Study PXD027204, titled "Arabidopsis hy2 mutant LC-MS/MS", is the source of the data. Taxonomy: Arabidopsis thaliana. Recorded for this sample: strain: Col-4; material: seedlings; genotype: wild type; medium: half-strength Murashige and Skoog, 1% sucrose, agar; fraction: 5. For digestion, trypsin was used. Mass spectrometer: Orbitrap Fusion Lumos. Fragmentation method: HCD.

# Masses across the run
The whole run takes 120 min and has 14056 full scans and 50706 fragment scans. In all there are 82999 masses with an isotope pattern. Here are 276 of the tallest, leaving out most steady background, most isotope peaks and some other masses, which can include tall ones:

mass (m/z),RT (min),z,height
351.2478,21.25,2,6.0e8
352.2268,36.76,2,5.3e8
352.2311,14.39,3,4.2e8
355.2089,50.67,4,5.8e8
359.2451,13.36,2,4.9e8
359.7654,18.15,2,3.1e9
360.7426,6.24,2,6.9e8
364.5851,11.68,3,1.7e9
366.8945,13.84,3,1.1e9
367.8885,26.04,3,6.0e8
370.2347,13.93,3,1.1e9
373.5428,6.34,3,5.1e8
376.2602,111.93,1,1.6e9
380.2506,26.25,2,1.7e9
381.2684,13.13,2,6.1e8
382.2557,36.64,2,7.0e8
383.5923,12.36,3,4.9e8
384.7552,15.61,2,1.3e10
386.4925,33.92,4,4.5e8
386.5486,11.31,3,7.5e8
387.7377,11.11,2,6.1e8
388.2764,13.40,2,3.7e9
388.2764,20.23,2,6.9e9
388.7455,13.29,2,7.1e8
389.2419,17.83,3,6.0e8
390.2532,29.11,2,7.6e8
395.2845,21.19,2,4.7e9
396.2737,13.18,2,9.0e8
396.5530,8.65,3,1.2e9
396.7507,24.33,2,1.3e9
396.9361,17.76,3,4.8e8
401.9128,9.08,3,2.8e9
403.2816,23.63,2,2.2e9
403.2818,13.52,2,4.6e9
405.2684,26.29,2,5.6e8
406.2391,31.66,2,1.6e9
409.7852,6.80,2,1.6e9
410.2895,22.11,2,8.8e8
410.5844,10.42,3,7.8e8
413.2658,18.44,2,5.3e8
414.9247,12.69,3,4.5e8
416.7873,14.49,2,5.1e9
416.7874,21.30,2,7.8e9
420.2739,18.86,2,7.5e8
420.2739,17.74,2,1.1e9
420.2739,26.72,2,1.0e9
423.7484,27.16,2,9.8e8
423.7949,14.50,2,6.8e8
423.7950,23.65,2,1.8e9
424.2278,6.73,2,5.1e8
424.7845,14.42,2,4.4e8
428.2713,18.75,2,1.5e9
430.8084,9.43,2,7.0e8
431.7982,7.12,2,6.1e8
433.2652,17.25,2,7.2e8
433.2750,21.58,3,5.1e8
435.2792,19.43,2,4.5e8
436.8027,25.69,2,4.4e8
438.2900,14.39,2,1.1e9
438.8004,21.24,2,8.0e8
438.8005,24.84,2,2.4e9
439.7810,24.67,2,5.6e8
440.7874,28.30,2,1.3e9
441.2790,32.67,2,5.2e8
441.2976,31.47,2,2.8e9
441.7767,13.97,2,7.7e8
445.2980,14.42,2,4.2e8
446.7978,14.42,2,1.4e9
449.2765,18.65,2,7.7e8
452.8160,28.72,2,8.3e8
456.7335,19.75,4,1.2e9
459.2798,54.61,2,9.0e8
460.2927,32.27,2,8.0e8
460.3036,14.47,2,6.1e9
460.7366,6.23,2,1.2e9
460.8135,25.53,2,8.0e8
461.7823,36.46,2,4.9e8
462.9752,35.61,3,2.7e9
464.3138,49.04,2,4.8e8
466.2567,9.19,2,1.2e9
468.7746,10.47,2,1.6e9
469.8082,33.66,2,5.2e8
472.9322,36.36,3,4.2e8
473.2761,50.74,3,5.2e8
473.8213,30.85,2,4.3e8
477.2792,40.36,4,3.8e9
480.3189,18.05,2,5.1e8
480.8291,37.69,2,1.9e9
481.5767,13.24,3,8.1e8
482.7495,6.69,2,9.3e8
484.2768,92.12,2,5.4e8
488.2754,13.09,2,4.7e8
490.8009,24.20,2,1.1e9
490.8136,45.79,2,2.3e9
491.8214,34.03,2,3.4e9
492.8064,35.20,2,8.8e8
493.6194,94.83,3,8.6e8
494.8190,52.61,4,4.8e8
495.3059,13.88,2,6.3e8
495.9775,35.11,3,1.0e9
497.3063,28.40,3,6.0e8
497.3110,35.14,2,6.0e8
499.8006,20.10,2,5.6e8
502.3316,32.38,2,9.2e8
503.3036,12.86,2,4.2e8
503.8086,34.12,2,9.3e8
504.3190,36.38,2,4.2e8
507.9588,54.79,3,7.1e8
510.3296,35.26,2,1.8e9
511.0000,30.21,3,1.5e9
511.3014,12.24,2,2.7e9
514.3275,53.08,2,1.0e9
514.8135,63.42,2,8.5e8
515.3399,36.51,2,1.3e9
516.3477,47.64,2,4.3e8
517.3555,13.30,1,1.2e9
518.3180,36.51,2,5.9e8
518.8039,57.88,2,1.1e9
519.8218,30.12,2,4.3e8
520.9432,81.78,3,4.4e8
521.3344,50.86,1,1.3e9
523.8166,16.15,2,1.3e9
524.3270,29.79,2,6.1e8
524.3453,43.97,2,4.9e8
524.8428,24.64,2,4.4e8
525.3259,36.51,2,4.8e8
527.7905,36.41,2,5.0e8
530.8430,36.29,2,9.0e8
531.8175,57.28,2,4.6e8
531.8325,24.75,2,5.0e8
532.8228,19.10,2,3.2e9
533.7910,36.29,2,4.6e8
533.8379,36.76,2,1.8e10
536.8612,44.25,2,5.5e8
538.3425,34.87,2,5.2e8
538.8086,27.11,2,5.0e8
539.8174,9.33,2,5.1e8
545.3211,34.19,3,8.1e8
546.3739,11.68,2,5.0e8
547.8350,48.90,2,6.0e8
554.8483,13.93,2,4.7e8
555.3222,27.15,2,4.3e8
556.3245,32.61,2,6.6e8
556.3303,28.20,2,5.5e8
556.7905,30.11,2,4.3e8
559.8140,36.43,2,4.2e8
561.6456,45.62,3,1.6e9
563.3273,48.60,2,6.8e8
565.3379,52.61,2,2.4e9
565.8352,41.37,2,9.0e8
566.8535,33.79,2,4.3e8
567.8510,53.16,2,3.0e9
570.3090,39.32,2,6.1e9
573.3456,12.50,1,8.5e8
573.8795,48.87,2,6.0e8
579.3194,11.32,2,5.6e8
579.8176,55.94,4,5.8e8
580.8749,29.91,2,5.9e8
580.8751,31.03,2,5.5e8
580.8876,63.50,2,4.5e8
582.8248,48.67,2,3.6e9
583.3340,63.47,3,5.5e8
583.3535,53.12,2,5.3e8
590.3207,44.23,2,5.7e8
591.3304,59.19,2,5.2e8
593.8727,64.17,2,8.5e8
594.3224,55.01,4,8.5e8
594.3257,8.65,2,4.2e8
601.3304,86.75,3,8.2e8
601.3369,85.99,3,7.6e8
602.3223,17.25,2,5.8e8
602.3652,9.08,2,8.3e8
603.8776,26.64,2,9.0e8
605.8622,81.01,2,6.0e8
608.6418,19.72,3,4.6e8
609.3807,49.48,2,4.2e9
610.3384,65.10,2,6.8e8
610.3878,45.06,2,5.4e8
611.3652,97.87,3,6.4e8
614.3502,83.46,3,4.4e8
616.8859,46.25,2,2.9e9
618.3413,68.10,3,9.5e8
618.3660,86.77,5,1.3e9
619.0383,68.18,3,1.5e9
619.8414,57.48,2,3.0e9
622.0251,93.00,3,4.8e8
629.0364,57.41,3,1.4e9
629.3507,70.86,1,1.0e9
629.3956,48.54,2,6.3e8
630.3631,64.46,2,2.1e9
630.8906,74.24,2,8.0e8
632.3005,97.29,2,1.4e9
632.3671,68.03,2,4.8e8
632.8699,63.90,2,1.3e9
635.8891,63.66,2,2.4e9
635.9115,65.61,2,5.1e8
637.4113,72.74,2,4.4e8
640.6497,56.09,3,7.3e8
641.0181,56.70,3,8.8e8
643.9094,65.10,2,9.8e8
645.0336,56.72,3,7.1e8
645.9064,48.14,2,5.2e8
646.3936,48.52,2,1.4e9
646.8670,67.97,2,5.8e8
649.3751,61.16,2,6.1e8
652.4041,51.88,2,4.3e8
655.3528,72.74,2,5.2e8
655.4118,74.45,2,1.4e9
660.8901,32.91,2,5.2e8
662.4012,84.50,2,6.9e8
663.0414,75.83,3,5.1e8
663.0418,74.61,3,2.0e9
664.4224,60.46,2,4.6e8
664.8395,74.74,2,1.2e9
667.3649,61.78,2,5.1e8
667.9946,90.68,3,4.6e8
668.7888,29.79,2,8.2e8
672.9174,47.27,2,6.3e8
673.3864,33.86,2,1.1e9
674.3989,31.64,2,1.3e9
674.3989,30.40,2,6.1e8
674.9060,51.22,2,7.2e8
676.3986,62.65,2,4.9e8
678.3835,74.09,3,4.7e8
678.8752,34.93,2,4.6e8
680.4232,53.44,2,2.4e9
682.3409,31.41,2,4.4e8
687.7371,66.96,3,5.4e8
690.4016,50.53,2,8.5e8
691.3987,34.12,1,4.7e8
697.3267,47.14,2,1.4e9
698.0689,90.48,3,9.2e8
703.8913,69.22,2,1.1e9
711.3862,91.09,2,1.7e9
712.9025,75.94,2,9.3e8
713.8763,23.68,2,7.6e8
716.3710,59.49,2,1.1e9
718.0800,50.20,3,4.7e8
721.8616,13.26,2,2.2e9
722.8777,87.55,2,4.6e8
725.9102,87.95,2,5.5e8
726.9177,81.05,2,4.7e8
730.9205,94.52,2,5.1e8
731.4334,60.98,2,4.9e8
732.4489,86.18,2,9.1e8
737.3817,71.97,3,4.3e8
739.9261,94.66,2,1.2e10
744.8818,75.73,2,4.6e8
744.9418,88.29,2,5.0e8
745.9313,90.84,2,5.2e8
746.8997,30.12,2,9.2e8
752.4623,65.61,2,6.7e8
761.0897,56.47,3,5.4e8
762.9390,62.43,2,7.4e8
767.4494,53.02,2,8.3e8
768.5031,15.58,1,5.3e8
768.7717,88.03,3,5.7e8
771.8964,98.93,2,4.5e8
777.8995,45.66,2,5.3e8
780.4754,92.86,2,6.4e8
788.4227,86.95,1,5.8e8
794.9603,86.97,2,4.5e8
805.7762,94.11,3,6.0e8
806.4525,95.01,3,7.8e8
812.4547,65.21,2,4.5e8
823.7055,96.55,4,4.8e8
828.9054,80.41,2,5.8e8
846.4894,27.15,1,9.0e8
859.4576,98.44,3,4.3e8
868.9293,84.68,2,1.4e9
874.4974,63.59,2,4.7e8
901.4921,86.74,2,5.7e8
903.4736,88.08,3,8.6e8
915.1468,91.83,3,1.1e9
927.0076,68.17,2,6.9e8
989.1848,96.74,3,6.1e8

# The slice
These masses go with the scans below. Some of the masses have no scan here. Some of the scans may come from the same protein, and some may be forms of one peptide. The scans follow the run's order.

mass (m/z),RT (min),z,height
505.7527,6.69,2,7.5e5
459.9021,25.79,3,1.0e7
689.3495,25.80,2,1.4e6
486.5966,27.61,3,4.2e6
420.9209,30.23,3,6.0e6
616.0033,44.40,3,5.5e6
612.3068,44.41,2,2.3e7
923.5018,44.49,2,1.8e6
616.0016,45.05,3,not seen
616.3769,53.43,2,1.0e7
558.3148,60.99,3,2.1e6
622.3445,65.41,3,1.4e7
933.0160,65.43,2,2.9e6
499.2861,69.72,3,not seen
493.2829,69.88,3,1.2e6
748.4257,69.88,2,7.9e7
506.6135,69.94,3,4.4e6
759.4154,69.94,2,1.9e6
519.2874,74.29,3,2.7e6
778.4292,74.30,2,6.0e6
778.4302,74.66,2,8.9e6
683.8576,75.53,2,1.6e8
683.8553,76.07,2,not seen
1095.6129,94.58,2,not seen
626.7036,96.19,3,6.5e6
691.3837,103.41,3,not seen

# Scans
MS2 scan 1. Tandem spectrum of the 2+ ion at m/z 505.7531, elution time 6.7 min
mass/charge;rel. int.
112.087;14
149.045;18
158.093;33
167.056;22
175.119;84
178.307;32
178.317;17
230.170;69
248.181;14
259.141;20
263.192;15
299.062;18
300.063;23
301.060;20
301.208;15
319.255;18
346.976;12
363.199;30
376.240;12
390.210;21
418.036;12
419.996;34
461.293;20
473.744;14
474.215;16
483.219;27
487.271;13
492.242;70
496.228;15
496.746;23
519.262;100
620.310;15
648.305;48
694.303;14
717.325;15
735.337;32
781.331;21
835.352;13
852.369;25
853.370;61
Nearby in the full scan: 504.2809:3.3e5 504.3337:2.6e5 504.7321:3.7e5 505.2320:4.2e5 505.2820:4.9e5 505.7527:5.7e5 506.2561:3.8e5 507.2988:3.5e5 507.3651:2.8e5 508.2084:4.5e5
Peptide candidates:
1) [TMT6plex]-SSDESTR: 0.99
Source protein: Protein STRUBBELIG-RECEPTOR FAMILY 6 (SRF6, Q9C8M9) (or a close relative)
Ion assignments: {"y1+": 175.119, "y3+": 363.199, "y4+": 492.242, "y6+": 694.303, "b3+": 519.262, "b4+": 648.305, "b5+": 735.337, "y1-NH3+": 158.093, "y2-NH3+": 259.141, "b5-H2O+": 717.325, "a2+": 376.240, "a4+": 620.310, "prec-H2O++": 496.746, "R-NH3 immonium": 112.087, "cleaved tag": 230.170}

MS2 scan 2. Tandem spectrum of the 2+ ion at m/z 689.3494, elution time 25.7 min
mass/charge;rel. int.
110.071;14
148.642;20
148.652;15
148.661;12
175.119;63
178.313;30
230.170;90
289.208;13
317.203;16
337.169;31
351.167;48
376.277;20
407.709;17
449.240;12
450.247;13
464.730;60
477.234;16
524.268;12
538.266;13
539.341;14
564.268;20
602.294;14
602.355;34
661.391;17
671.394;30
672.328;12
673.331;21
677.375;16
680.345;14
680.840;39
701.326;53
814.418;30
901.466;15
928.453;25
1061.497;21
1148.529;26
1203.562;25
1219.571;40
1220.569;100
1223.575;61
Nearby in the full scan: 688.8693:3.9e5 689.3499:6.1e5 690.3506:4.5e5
Peptide candidates:
1) [TMT6plex]-SC[Carbamidomethyl]SHLNFQR: 0.99
Source protein: At3g15680 (At3g15680, Q9LW11)
Ion assignments: {"y1+": 175.119, "y3+": 450.247, "y5+": 677.375, "y7+": 901.466, "y8+": 1061.497, "b1+": 317.203, "b2+": 477.234, "b3+": 564.268, "b4+": 701.326, "b4++": 351.167, "b5+": 814.418, "b5++": 407.709, "b6+": 928.453, "b6++": 464.730, "b7++": 538.266, "b8++": 602.294, "a1+": 289.208, "a2+": 449.240, "a4+": 673.331, "prec-H2O++": 680.345, "prec-NH3++": 680.840, "H immonium": 110.071, "cleaved tag": 230.170}

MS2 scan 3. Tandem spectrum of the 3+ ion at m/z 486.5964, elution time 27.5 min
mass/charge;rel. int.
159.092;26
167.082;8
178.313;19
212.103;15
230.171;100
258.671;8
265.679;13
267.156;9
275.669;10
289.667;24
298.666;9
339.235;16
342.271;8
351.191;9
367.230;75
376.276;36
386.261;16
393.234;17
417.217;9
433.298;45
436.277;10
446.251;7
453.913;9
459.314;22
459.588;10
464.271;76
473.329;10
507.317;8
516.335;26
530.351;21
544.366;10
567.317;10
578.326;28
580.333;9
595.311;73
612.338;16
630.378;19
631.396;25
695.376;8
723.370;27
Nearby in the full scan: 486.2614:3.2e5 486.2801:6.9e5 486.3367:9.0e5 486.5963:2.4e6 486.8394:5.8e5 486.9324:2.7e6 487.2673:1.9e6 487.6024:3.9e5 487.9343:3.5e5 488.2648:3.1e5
Peptide candidates:
1) [TMT6plex]-HPNWNM[Oxidation]GK[TMT6plex]: 0.99
Source protein: 1-deoxy-D-xylulose 5-phosphate reductoisomerase, chloroplastic (DXR, Q9XFS9)
Ion assignments: {"y1+": 376.276, "y2+": 433.298, "y3+": 580.333, "b1+": 367.230, "b3+": 578.326, "b3++": 289.667, "y3-CH4SO+": 516.335, "y4-CH4SO+": 630.378, "a1+": 339.235, "W immonium": 159.092, "cleaved tag": 230.171}

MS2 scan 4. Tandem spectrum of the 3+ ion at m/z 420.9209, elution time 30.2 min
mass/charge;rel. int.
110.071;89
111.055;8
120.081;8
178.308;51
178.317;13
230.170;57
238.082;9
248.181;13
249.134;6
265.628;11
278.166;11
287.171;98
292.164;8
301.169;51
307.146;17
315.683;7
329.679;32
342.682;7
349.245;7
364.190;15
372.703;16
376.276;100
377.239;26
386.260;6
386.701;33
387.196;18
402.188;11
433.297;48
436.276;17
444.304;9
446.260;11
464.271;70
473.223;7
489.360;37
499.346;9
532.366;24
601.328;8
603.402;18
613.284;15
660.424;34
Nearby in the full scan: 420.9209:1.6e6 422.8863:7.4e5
Peptide candidates:
1) [TMT6plex]-FSHGNIK[TMT6plex]: 0.99
Source protein: Probable inactive receptor kinase At5g58300 (At5g58300, Q9LVM0)
Ion assignments: {"y1+": 376.276, "y2+": 489.360, "y3+": 603.402, "y4+": 660.424, "b1+": 377.239, "b2+": 464.271, "b3+": 601.328, "b3++": 301.169, "b4++": 329.679, "b5++": 386.701, "b2-H2O+": 446.260, "b3-H2O++": 292.164, "a1+": 349.245, "a2+": 436.276, "H immonium": 110.071, "F immonium": 120.081, "cleaved tag": 230.170}

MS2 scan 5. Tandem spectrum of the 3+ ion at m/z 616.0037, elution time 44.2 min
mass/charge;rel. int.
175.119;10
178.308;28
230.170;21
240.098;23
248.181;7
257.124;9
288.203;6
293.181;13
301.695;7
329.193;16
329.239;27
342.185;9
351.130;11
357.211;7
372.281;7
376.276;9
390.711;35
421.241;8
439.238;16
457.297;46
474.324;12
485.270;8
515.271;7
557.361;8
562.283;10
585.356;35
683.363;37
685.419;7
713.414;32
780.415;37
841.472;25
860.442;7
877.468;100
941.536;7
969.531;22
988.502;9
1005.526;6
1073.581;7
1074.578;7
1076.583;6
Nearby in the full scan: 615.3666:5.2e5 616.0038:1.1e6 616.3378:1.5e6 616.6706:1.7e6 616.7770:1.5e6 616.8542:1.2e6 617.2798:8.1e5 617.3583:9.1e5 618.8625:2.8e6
Peptide candidates:
1) [TMT6plex]-VQQQQQPPPAWPGR: 0.99
Source protein: 1-deoxy-D-xylulose 5-phosphate reductoisomerase, chloroplastic (DXR, Q9XFS9)
Ion assignments: {"y1+": 175.119, "y3+": 329.193, "y4+": 515.271, "y6+": 683.363, "y6++": 342.185, "y7+": 780.415, "y7++": 390.711, "y8+": 877.468, "y8++": 439.238, "y9+": 1005.526, "b1+": 329.239, "b2+": 457.297, "b3+": 585.356, "b4+": 713.414, "b5+": 841.472, "b6+": 969.531, "y8-NH3+": 860.442, "y9-NH3+": 988.502, "a3+": 557.361, "a4+": 685.419, "a6+": 941.536, "internal QQ": 257.124, "cleaved tag": 230.170}

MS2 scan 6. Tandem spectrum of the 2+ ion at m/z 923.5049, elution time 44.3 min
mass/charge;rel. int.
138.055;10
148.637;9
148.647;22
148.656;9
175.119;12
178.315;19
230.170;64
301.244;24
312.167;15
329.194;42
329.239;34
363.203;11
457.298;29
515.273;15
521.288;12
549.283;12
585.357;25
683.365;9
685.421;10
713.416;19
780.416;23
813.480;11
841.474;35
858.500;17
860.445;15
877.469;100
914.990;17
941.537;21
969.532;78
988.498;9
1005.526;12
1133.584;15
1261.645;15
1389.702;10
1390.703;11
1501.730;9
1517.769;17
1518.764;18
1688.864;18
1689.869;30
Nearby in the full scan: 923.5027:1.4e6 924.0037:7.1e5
Same neutral mass as scan 5, in a different charge state and at about the same time. Shared peaks include scan 5's b6+, y1+, y3+, y4+, y6+, y7+, y8+ and y9+.
Peptide candidates:
1) [TMT6plex]-VQQQQQPPPAWPGR: 0.99
Source protein: 1-deoxy-D-xylulose 5-phosphate reductoisomerase, chloroplastic (DXR, Q9XFS9)
Ion assignments: {"y1+": 175.119, "y3+": 329.194, "y4+": 515.273, "y6+": 683.365, "y7+": 780.416, "y8+": 877.469, "y9+": 1005.526, "y10+": 1133.584, "y11+": 1261.645, "y12+": 1389.702, "y13+": 1517.769, "b1+": 329.239, "b2+": 457.298, "b3+": 585.357, "b4+": 713.416, "b5+": 841.474, "b6+": 969.532, "y3-NH3+": 312.167, "y8-NH3+": 860.445, "y9-NH3+": 988.498, "a1+": 301.244, "a4+": 685.421, "a5+": 813.480, "a6+": 941.537, "prec-NH3++": 914.990, "internal PPPA": 363.203, "internal PPPAW": 549.283, "cleaved tag": 230.170, "y12+ isotope": 1390.703, "y13+ isotope": 1518.764}

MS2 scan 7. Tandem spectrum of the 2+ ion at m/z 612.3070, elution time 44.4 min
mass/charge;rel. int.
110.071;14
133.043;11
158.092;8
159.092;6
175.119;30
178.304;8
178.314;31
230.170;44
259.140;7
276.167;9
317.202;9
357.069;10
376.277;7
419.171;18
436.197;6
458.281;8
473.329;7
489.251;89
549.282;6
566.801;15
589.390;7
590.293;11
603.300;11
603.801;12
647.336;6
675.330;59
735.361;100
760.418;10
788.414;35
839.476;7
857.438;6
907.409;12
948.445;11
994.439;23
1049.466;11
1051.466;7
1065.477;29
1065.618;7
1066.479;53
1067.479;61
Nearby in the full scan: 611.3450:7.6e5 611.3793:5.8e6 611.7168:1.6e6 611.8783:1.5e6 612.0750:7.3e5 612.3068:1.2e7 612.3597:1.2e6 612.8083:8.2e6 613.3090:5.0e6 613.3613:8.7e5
Peptide candidates:
1) [TMT6plex]-SGDWIC[Carbamidomethyl]TR: 0.99
Source protein: At3g15680 (At3g15680, Q9LW11)
Ion assignments: {"y1+": 175.119, "y2+": 276.167, "y3+": 436.197, "y4+": 549.282, "y5+": 735.361, "y7+": 907.409, "b1+": 317.202, "b3+": 489.251, "b4+": 675.330, "b5+": 788.414, "b6+": 948.445, "y1-NH3+": 158.092, "y2-NH3+": 259.140, "y3-NH3+": 419.171, "a4+": 647.336, "a5+": 760.418, "prec-H2O++": 603.300, "C(cam) immonium": 133.043, "W immonium": 159.092, "cleaved tag": 230.170, "prec-H2O++ isotope": 603.801}

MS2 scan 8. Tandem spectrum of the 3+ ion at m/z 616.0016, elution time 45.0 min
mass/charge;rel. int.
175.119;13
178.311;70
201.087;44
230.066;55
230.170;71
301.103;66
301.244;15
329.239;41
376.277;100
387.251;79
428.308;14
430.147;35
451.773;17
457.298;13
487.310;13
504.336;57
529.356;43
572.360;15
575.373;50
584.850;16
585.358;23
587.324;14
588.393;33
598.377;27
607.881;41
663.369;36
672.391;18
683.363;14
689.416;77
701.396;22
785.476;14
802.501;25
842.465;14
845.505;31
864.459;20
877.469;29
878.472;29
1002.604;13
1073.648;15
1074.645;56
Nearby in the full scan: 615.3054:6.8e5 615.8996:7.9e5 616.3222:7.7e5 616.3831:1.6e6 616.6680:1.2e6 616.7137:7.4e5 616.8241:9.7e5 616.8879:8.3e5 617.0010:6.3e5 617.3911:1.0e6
The same precursor as scan 5. The peaks in common include that scan's b1+, b2+, b3+, y1+, y6+ and y8+.
Peptide candidates:
1) [TMT6plex]-VQQQQQPPPAWPGR: 0.90
Source protein: 1-deoxy-D-xylulose 5-phosphate reductoisomerase, chloroplastic (DXR, Q9XFS9)
Ion assignments: {"y1+": 175.119, "y6+": 683.363, "y8+": 877.469, "b1+": 329.239, "b2+": 457.298, "b3+": 585.358, "a1+": 301.244, "cleaved tag": 230.170, "y8+ isotope": 878.472}

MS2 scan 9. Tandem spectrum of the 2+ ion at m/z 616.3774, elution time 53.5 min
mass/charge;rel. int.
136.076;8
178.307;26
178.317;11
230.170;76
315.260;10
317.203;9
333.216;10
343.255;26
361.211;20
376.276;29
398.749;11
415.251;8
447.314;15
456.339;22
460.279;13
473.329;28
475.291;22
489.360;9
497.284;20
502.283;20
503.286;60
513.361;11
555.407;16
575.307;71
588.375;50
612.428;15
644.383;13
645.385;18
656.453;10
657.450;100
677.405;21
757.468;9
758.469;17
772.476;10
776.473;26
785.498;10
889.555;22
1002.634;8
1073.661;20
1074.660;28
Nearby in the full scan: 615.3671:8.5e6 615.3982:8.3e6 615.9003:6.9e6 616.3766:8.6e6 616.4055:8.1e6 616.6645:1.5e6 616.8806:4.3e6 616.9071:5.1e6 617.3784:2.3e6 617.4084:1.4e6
Peptide candidates:
1) [TMT6plex]-MVDPALK[TMT6plex]: 0.95
Source protein: Protein STRUBBELIG-RECEPTOR FAMILY 6 (SRF6, Q9C8M9) (or a close relative)
Ion assignments: {"y1+": 376.276, "y2+": 489.360, "y4+": 657.450, "y5+": 772.476, "b1+": 361.211, "b2+": 460.279, "b3+": 575.307, "a1+": 333.216, "cleaved tag": 230.170}

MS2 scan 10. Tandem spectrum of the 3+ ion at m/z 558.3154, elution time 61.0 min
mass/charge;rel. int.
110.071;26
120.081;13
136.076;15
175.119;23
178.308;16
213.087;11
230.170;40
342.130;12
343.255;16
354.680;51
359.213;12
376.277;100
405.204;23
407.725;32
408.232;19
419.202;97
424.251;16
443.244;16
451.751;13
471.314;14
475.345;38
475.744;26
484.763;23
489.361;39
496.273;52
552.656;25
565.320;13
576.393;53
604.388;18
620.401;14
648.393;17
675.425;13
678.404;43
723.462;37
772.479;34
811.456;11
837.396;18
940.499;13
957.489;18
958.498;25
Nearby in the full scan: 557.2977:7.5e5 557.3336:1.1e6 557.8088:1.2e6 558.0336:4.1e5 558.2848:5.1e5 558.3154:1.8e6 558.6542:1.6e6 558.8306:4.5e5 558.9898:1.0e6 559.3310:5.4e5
Peptide candidates:
1) [TMT6plex]-EHPDELFTVK[TMT6plex]: 0.99
Source protein: ATP-dependent 6-phosphofructokinase 2 (PFK2, Q9FIK0)
Ion assignments: {"y1+": 376.277, "y2+": 475.345, "y3+": 576.393, "y4+": 723.462, "b1+": 359.213, "b2+": 496.273, "b4++": 354.680, "b5+": 837.396, "b5++": 419.202, "b6++": 475.744, "internal PD": 213.087, "internal PDE": 342.130, "H immonium": 110.071, "F immonium": 120.081, "cleaved tag": 230.170}
Probable second peptide in the scan: [TMT6plex]-FTSLHSPADIK[TMT6plex], 3+, precursor 558.66. Ions: y2+ 489.361, b3+ 565.320, y3+ 604.388, y4+ 675.425, b4+ 678.404, y5+ 772.479

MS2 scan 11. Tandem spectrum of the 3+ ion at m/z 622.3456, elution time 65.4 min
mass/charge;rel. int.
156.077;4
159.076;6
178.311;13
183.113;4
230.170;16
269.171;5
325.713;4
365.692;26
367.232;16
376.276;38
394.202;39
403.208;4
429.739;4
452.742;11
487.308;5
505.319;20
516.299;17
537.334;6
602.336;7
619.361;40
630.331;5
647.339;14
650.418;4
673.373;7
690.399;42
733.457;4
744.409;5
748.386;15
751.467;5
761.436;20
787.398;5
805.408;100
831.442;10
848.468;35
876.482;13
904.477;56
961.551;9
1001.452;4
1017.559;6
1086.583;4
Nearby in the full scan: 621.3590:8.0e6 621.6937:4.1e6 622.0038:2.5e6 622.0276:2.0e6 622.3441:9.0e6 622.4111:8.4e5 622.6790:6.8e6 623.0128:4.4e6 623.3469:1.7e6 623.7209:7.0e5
Peptide candidates:
1) [TMT6plex]-AGGTMTGVLSAANEK[TMT6plex]: 0.99
Source protein: 1-deoxy-D-xylulose 5-phosphate reductoisomerase, chloroplastic (DXR, Q9XFS9)
Ion assignments: {"y1+": 376.276, "y2+": 505.319, "y3+": 619.361, "y4+": 690.399, "y5+": 761.436, "y6+": 848.468, "y7+": 961.551, "b4+": 516.299, "b5+": 647.339, "b6+": 748.386, "b7+": 805.408, "b8+": 904.477, "b9+": 1017.559, "y2-H2O+": 487.308, "y3-NH3+": 602.336, "y4-NH3+": 673.373, "y5-NH3+": 744.409, "y6-NH3+": 831.442, "b7-H2O+": 787.398, "b10-H2O+": 1086.583, "a8+": 876.482, "internal GT": 159.076, "cleaved tag": 230.170}

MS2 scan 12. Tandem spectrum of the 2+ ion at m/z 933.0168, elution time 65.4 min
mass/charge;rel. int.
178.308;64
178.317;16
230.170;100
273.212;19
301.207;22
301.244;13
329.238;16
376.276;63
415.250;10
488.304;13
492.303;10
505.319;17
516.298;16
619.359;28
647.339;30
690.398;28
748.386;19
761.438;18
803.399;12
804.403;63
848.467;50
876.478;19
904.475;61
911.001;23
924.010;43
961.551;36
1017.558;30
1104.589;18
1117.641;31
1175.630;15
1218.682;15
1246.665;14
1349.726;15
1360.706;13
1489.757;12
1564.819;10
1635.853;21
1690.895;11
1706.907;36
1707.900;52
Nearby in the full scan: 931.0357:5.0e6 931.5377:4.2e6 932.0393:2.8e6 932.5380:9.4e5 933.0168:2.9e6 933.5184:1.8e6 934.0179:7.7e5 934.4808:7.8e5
The same neutral mass as scan 11, in a different charge state and at about the same time. The peaks in common include that scan's b9+, y1+, y2+, y3+, y4+, y5+, y6+ and y7+.
Peptide candidates:
1) [TMT6plex]-AGGTMTGVLSAANEK[TMT6plex]: 0.99
Source protein: 1-deoxy-D-xylulose 5-phosphate reductoisomerase, chloroplastic (DXR, Q9XFS9)
Ion assignments: {"y1+": 376.276, "y2+": 505.319, "y3+": 619.359, "y4+": 690.398, "y5+": 761.438, "y6+": 848.467, "y7+": 961.551, "y9+": 1117.641, "y10+": 1218.682, "y11+": 1349.726, "y14+": 1564.819, "b1+": 301.207, "b3+": 415.250, "b4+": 516.298, "b5+": 647.339, "b6+": 748.386, "b8+": 904.475, "b9+": 1017.558, "b10+": 1104.589, "b11+": 1175.630, "b12+": 1246.665, "b13+": 1360.706, "b14+": 1489.757, "a1+": 273.212, "a4+": 488.304, "a8+": 876.478, "prec-H2O++": 924.010, "cleaved tag": 230.170}

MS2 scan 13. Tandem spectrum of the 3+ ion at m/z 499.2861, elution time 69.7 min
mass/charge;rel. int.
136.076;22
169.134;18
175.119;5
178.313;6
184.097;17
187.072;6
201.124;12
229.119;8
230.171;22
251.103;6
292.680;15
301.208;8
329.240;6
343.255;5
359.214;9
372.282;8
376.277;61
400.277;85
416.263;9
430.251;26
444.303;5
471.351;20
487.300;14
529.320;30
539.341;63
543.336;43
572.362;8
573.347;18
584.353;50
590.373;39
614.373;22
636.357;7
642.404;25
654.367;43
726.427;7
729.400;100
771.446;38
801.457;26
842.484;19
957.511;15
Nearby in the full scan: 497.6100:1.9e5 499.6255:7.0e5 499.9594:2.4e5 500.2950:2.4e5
Peptide candidates:
1) [TMT6plex]-EALADLDYK[TMT6plex]: 0.99
Source protein: 1-deoxy-D-xylulose 5-phosphate reductoisomerase, chloroplastic (DXR, Q9XFS9)
Ion assignments: {"y1+": 376.277, "y2+": 539.341, "y3+": 654.367, "b1+": 359.214, "b2+": 430.251, "b3+": 543.336, "b4+": 614.373, "b5+": 729.400, "b6+": 842.484, "b7+": 957.511, "y3-H2O+": 636.357, "internal AD": 187.072, "internal DL-CO": 201.124, "internal DL": 229.119, "Y immonium": 136.076, "cleaved tag": 230.171}

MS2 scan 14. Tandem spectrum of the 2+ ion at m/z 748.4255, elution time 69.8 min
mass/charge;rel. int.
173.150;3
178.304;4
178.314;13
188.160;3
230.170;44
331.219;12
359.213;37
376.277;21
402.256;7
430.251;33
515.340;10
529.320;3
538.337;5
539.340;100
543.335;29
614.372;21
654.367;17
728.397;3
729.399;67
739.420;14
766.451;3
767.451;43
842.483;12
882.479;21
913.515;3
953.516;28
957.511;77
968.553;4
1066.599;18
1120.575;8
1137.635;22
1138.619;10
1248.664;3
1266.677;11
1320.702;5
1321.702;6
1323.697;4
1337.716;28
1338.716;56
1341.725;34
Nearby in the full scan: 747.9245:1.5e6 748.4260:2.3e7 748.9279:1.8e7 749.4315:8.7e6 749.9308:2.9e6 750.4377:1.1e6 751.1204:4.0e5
The same neutral mass as scan 13, in a different charge state and at about the same time. Shared peaks include scan 13's b3+, b4+, b5+, b6+, b7+, y1+, y2+ and y3+.
Peptide candidates:
1) [TMT6plex]-EALADLDYK[TMT6plex]: 0.99
Source protein: 1-deoxy-D-xylulose 5-phosphate reductoisomerase, chloroplastic (DXR, Q9XFS9)
Ion assignments: {"y1+": 376.277, "y2+": 539.340, "y3+": 654.367, "y4+": 767.451, "y5+": 882.479, "y6+": 953.516, "y7+": 1066.599, "y8+": 1137.635, "b1+": 359.213, "b2+": 430.251, "b3+": 543.335, "b4+": 614.372, "b5+": 729.399, "b6+": 842.483, "b7+": 957.511, "b8+": 1120.575, "a1+": 331.219, "a2+": 402.256, "a3+": 515.340, "prec-H2O++": 739.420, "cleaved tag": 230.170}

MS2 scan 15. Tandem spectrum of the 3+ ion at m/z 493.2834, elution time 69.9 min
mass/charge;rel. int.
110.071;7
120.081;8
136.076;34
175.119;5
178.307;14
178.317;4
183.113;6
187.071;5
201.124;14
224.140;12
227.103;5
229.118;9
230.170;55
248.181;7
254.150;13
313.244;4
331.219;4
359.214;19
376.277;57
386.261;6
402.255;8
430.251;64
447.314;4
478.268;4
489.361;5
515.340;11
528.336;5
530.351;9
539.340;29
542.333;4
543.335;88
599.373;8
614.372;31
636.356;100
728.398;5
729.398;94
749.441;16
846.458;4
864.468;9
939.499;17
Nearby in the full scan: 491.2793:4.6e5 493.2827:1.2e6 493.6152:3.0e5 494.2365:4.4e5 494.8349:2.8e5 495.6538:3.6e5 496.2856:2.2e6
Compared with scan 14, this peptide measures about 18.01 Da lighter. The peaks in common include scan 14's b1+, b2+, b3+, b4+, b5+, y1+ and y2+. Shifted by that mass: that scan's b7+ to 939.499, y3+ to 636.356, y4+ to 749.441, y5+ to 864.468.
Peptide candidates:
1) [TMT6plex]-EALADLD[Dehydrated]YK[TMT6plex]: 0.90
Source protein: 1-deoxy-D-xylulose 5-phosphate reductoisomerase, chloroplastic (DXR, Q9XFS9)
Ion assignments: {"y1+": 376.277, "y2+": 539.340, "y3+": 636.356, "y4+": 749.441, "y5+": 864.468, "b1+": 359.214, "b2+": 430.251, "b3+": 543.335, "b4+": 614.372, "b5+": 729.398, "b7+": 939.499, "y5-H2O+": 846.458, "a1+": 331.219, "a2+": 402.255, "a3+": 515.340, "internal AD": 187.071, "internal DL-CO": 201.124, "internal DL": 229.118, "Y immonium": 136.076, "cleaved tag": 230.170}

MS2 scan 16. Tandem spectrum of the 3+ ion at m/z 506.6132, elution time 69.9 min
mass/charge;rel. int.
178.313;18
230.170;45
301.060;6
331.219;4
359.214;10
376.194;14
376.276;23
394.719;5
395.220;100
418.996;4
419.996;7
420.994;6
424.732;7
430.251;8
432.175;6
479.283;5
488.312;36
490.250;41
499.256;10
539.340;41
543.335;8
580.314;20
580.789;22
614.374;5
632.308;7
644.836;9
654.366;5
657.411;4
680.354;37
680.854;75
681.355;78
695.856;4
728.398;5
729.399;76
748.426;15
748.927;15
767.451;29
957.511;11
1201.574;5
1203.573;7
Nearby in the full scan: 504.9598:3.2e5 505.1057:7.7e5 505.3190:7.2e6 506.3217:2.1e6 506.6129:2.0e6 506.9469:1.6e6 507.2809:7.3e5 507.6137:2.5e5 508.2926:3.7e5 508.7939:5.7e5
Compared with scan 13, this peptide measures about 21.98 Da heavier. Recurring here: scan 13's b1+, b2+, b3+, b4+, y1+, y2+ and y3+.
Peptide candidates:
1) [TMT6plex]-EALADLDYK[TMT6plex] with a sodium ion in place of a proton (+21.982 Da); the site is not settled: 0.90
Source protein: 1-deoxy-D-xylulose 5-phosphate reductoisomerase, chloroplastic (DXR, Q9XFS9)
Ion assignments: {"y1+": 376.276, "y2+": 539.340, "y3+": 654.366, "y4+": 767.451, "y8++": 580.314, "b1+": 359.214, "b2+": 430.251, "b3+": 543.335, "b4+": 614.374, "a1+": 331.219, "cleaved tag": 230.170}

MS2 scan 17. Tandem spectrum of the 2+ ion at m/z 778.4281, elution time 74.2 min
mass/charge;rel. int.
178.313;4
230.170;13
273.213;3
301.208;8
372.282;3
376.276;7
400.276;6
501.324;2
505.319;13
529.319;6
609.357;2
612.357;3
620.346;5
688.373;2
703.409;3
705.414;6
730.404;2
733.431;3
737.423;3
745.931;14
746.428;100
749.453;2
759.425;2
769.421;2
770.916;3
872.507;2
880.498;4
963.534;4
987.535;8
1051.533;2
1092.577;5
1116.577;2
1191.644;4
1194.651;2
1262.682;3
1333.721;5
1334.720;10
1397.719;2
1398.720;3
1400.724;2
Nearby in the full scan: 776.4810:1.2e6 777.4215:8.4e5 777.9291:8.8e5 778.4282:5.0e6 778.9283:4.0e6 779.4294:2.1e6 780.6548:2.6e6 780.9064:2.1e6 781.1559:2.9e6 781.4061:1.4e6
Peptide candidates:
1) [TMT6plex]-AVEM[Oxidation]FIDEK[TMT6plex]: 0.99
Source protein: 1-deoxy-D-xylulose 5-phosphate reductoisomerase, chloroplastic (DXR, Q9XFS9)
Ion assignments: {"y1+": 376.276, "y2+": 505.319, "y3+": 620.346, "y4+": 733.431, "y5+": 880.498, "b1+": 301.208, "b2+": 400.276, "b3+": 529.319, "b7+": 1051.533, "y6-CH4SO+": 963.534, "y7-CH4SO+": 1092.577, "y8-CH4SO+": 1191.644, "b4-CH4SO+": 612.357, "b5-CH4SO+": 759.425, "b6-CH4SO+": 872.507, "b7-CH4SO+": 987.535, "b8-CH4SO+": 1116.577, "a1+": 273.213, "a2+": 372.282, "a3+": 501.324, "prec-CH4SO++": 746.428, "prec-H2O++": 769.421, "cleaved tag": 230.170}

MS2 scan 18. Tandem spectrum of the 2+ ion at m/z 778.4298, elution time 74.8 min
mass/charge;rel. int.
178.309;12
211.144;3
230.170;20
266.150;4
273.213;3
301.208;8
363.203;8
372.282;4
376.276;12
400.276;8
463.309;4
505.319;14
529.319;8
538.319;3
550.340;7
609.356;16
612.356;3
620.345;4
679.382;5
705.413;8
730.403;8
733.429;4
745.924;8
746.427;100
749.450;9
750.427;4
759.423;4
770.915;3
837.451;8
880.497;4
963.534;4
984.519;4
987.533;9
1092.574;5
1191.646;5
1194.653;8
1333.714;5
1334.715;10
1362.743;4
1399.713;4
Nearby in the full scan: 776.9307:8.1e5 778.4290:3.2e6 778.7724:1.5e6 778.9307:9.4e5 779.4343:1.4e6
The same precursor as scan 17. The peaks in common include scan 17's b1+, b2+, b3+, y1+, y2+, y3+, y4+ and y5+.
Peptide candidates:
1) [TMT6plex]-AVEM[Oxidation]FIDEK[TMT6plex]: 0.99
Source protein: 1-deoxy-D-xylulose 5-phosphate reductoisomerase, chloroplastic (DXR, Q9XFS9)
Ion assignments: {"y1+": 376.276, "y2+": 505.319, "y3+": 620.345, "y4+": 733.429, "y5+": 880.497, "b1+": 301.208, "b2+": 400.276, "b3+": 529.319, "y6-CH4SO+": 963.534, "y7-CH4SO+": 1092.574, "y8-CH4SO+": 1191.646, "b4-CH4SO+": 612.356, "b5-CH4SO+": 759.423, "b7-CH4SO+": 987.533, "a1+": 273.213, "a2+": 372.282, "prec-CH4SO++": 746.427, "cleaved tag": 230.170}

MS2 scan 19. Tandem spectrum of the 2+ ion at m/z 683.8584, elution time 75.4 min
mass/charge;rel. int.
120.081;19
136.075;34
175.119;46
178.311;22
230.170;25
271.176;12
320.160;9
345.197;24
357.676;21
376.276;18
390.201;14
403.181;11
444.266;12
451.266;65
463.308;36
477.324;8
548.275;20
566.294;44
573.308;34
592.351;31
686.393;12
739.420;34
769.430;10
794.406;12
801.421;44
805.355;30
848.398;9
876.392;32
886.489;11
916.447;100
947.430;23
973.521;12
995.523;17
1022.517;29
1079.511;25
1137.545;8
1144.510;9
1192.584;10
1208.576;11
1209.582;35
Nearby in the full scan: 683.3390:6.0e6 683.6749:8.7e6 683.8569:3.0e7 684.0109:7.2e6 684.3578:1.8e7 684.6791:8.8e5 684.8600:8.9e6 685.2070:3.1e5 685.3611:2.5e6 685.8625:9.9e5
Peptide candidates:
1) [TMT6plex]-DVEIDDYLR: 0.99
Source protein: Malate dehydrogenase [NADP], chloroplastic (At5g58330, Q8H1E2)
Ion assignments: {"y1+": 175.119, "y3+": 451.266, "y4+": 566.294, "y6+": 794.406, "y8+": 1022.517, "b1+": 345.197, "b2+": 444.266, "b3+": 573.308, "b4+": 686.393, "b5+": 801.421, "b6+": 916.447, "b7+": 1079.511, "b8+": 1192.584, "y2-NH3+": 271.176, "Y immonium": 136.075, "cleaved tag": 230.170}
Probable second peptide in the scan: [TMT6plex]-C[Carbamidomethyl]PTC[Carbamidomethyl]GAAQSFFESK[TMT6plex], 3+, precursor 683.34. Ions: y1+ 376.276, y2+ 463.308, y3+ 592.351, y4+ 739.420, b5+ 805.355, b6+ 876.392, y5+ 886.489, b7+ 947.430, y6+ 973.521

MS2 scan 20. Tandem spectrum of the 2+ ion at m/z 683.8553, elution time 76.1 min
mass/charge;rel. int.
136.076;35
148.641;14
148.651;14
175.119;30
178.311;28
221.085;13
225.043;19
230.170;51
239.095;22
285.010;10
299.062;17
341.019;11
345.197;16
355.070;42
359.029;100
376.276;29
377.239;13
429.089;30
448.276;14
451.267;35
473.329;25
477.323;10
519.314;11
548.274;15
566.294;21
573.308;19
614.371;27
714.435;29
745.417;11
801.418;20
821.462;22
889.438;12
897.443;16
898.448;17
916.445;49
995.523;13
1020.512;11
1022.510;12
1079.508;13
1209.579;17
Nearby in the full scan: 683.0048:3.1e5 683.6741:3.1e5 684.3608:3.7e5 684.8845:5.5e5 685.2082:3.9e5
Same precursor as scan 19. Recurring here: scan 19's b3+, b5+, b6+, b7+, y1+, y3+, y4+ and y8+.
Peptide candidates:
1) [TMT6plex]-DVEIDDYLR: 0.99
Source protein: Malate dehydrogenase [NADP], chloroplastic (At5g58330, Q8H1E2)
Ion assignments: {"y1+": 175.119, "y3+": 451.267, "y4+": 566.294, "y8+": 1022.510, "b1+": 345.197, "b3+": 573.308, "b5+": 801.418, "b6+": 916.445, "b7+": 1079.508, "Y immonium": 136.076, "cleaved tag": 230.170}

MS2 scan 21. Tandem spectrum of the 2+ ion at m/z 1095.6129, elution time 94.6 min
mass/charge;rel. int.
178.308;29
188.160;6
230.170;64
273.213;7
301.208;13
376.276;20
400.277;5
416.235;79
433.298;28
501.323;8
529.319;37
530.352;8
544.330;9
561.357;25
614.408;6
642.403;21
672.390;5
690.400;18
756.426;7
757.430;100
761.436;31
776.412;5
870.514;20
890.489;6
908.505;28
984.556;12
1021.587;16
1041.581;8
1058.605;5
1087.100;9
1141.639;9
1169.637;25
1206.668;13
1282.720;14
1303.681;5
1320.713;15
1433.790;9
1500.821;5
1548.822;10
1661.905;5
Peptide candidates:
1) [TMT6plex]-ADLLDINGQIFAEQGK[TMT6plex]: 0.99
Source protein: Malate dehydrogenase [NADP], chloroplastic (At5g58330, Q8H1E2)
Ion assignments: {"y1+": 376.276, "y2+": 433.298, "y3+": 561.357, "y4+": 690.400, "y5+": 761.436, "y6+": 908.505, "y7+": 1021.587, "y9+": 1206.668, "y10+": 1320.713, "y11+": 1433.790, "y12+": 1548.822, "y13+": 1661.905, "b1+": 301.208, "b2+": 416.235, "b3+": 529.319, "b4+": 642.403, "b5+": 757.430, "b6+": 870.514, "b7+": 984.556, "b8+": 1041.581, "b9+": 1169.637, "b10+": 1282.720, "b12+": 1500.821, "y3-NH3+": 544.330, "y4-H2O+": 672.390, "y6-H2O+": 890.489, "y10-NH3+": 1303.681, "a1+": 273.213, "a3+": 501.323, "a4+": 614.408, "a9+": 1141.639, "prec-NH3++": 1087.100, "cleaved tag": 230.170}

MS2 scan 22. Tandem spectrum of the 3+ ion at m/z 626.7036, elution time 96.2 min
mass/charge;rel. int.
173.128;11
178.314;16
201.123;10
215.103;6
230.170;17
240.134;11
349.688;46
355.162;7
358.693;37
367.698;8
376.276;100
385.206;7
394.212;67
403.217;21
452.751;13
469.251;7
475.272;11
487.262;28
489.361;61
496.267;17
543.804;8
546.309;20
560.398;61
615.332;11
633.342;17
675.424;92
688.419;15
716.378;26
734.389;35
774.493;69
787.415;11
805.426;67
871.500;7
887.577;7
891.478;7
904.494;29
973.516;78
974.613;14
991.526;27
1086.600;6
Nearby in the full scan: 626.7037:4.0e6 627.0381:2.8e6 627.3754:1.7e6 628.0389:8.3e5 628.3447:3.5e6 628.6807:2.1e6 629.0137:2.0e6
Peptide candidates:
1) [TMT6plex]-SSAASTAVSIVDAIK[TMT6plex]: 0.99
Source protein: Malate dehydrogenase [NADP], chloroplastic (At5g58330, Q8H1E2)
Ion assignments: {"y1+": 376.276, "y2+": 489.361, "y3+": 560.398, "y4+": 675.424, "y5+": 774.493, "y6+": 887.577, "y7+": 974.613, "b3+": 475.272, "b4+": 546.309, "b5+": 633.342, "b6+": 734.389, "b7+": 805.426, "b8+": 904.494, "b9+": 991.526, "b5-H2O+": 615.332, "b6-H2O+": 716.378, "b7-H2O+": 787.415, "b9-H2O+": 973.516, "b10-H2O+": 1086.600, "internal SI-CO": 173.128, "internal SI": 201.123, "internal VD": 215.103, "cleaved tag": 230.170}

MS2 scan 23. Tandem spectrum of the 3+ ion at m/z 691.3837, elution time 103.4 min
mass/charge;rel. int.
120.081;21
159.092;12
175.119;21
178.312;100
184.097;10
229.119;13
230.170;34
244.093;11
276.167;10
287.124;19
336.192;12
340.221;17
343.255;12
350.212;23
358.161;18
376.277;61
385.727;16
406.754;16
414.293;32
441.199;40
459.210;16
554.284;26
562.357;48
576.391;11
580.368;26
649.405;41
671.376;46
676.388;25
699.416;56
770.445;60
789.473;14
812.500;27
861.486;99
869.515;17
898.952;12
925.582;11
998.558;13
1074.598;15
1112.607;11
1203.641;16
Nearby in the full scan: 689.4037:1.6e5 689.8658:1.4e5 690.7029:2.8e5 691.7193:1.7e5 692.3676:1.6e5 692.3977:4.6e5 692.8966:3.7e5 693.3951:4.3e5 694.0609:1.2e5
Peptide candidates:
1) [TMT6plex]-IAPC[Carbamidomethyl]VVENVPDFLTLR: 0.99
Source protein: Uncharacterized protein At1g01500 (At1g01500, Q8GUH2)
Ion assignments: {"y1+": 175.119, "y5+": 649.405, "y7+": 861.486, "y9+": 1074.598, "y10+": 1203.641, "b1+": 343.255, "b2+": 414.293, "b4+": 671.376, "b5+": 770.445, "b6+": 869.515, "b7+": 998.558, "b8+": 1112.607, "F immonium": 120.081, "cleaved tag": 230.170}

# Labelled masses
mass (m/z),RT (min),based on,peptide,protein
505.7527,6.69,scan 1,[TMT6plex]-SSDESTR,SRF6 (or a close relative)
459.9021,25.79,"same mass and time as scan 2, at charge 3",[TMT6plex]-SC[Carbamidomethyl]SHLNFQR,At3g15680 (Q9LW11)
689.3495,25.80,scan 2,[TMT6plex]-SC[Carbamidomethyl]SHLNFQR,At3g15680 (Q9LW11)
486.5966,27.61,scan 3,[TMT6plex]-HPNWNM[Oxidation]GK[TMT6plex],DXR
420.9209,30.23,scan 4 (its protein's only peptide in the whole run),[TMT6plex]-FSHGNIK[TMT6plex],At5g58300 (rests on one peptide)
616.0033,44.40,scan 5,[TMT6plex]-VQQQQQPPPAWPGR,DXR
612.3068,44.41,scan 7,[TMT6plex]-SGDWIC[Carbamidomethyl]TR,At3g15680 (Q9LW11)
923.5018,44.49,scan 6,[TMT6plex]-VQQQQQPPPAWPGR,DXR
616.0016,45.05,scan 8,[TMT6plex]-VQQQQQPPPAWPGR,DXR
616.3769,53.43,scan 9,[TMT6plex]-MVDPALK[TMT6plex],SRF6 (or a close relative)
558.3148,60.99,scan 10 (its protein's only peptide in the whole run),[TMT6plex]-EHPDELFTVK[TMT6plex],PFK2 (rests on one peptide)
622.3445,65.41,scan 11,[TMT6plex]-AGGTMTGVLSAANEK[TMT6plex],DXR
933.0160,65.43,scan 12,[TMT6plex]-AGGTMTGVLSAANEK[TMT6plex],DXR
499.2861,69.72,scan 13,[TMT6plex]-EALADLDYK[TMT6plex],DXR
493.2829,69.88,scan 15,[TMT6plex]-EALADLD[Dehydrated]YK[TMT6plex],DXR
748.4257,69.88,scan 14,[TMT6plex]-EALADLDYK[TMT6plex],DXR
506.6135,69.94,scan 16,[TMT6plex]-EALADLDYK[TMT6plex] with a sodium ion in place of a proton (+21.982 Da); the site is not settled,DXR
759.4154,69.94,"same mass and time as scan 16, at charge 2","[TMT6plex]-EALADLDYK[TMT6plex] plus a sodium ion in place of a proton (+21.982 Da), site not determined",DXR
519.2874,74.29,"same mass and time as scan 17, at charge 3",[TMT6plex]-AVEM[Oxidation]FIDEK[TMT6plex],DXR
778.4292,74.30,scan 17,[TMT6plex]-AVEM[Oxidation]FIDEK[TMT6plex],DXR
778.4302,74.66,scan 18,[TMT6plex]-AVEM[Oxidation]FIDEK[TMT6plex],DXR
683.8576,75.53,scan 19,[TMT6plex]-DVEIDDYLR,At5g58330
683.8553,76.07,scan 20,[TMT6plex]-DVEIDDYLR,At5g58330
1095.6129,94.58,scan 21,[TMT6plex]-ADLLDINGQIFAEQGK[TMT6plex],At5g58330
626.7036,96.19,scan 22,[TMT6plex]-SSAASTAVSIVDAIK[TMT6plex],At5g58330
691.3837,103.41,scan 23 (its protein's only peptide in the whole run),[TMT6plex]-IAPC[Carbamidomethyl]VVENVPDFLTLR,At1g01500 (rests on one peptide)

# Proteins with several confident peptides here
- Scans 1 and 9: 2 peptides of Protein STRUBBELIG-RECEPTOR FAMILY 6 (SRF6, Q9C8M9). These scans cover residues 274-280 and 645-651 of its 719 residues. Each could also come from a close relative.
- Scans 2 and 7: 2 peptides of At3g15680 (At3g15680, Q9LW11). These scans cover residues 11-19 and 128-135 of its 164 residues.
- Scans 3, 5, 6, 8, 11, 12, 13, 14, 15, 16, 17 and 18: 5 peptides of 1-deoxy-D-xylulose 5-phosphate reductoisomerase, chloroplastic (DXR, Q9XFS9). These scans cover residues 54-67, 146-154, 278-285 and 399-422 of its 477 residues.
- Scans 19, 20, 21 and 22: 3 peptides of Malate dehydrogenase [NADP], chloroplastic (At5g58330, Q8H1E2). These scans cover residues 194-209, 332-346 and 394-402 of its 443 residues.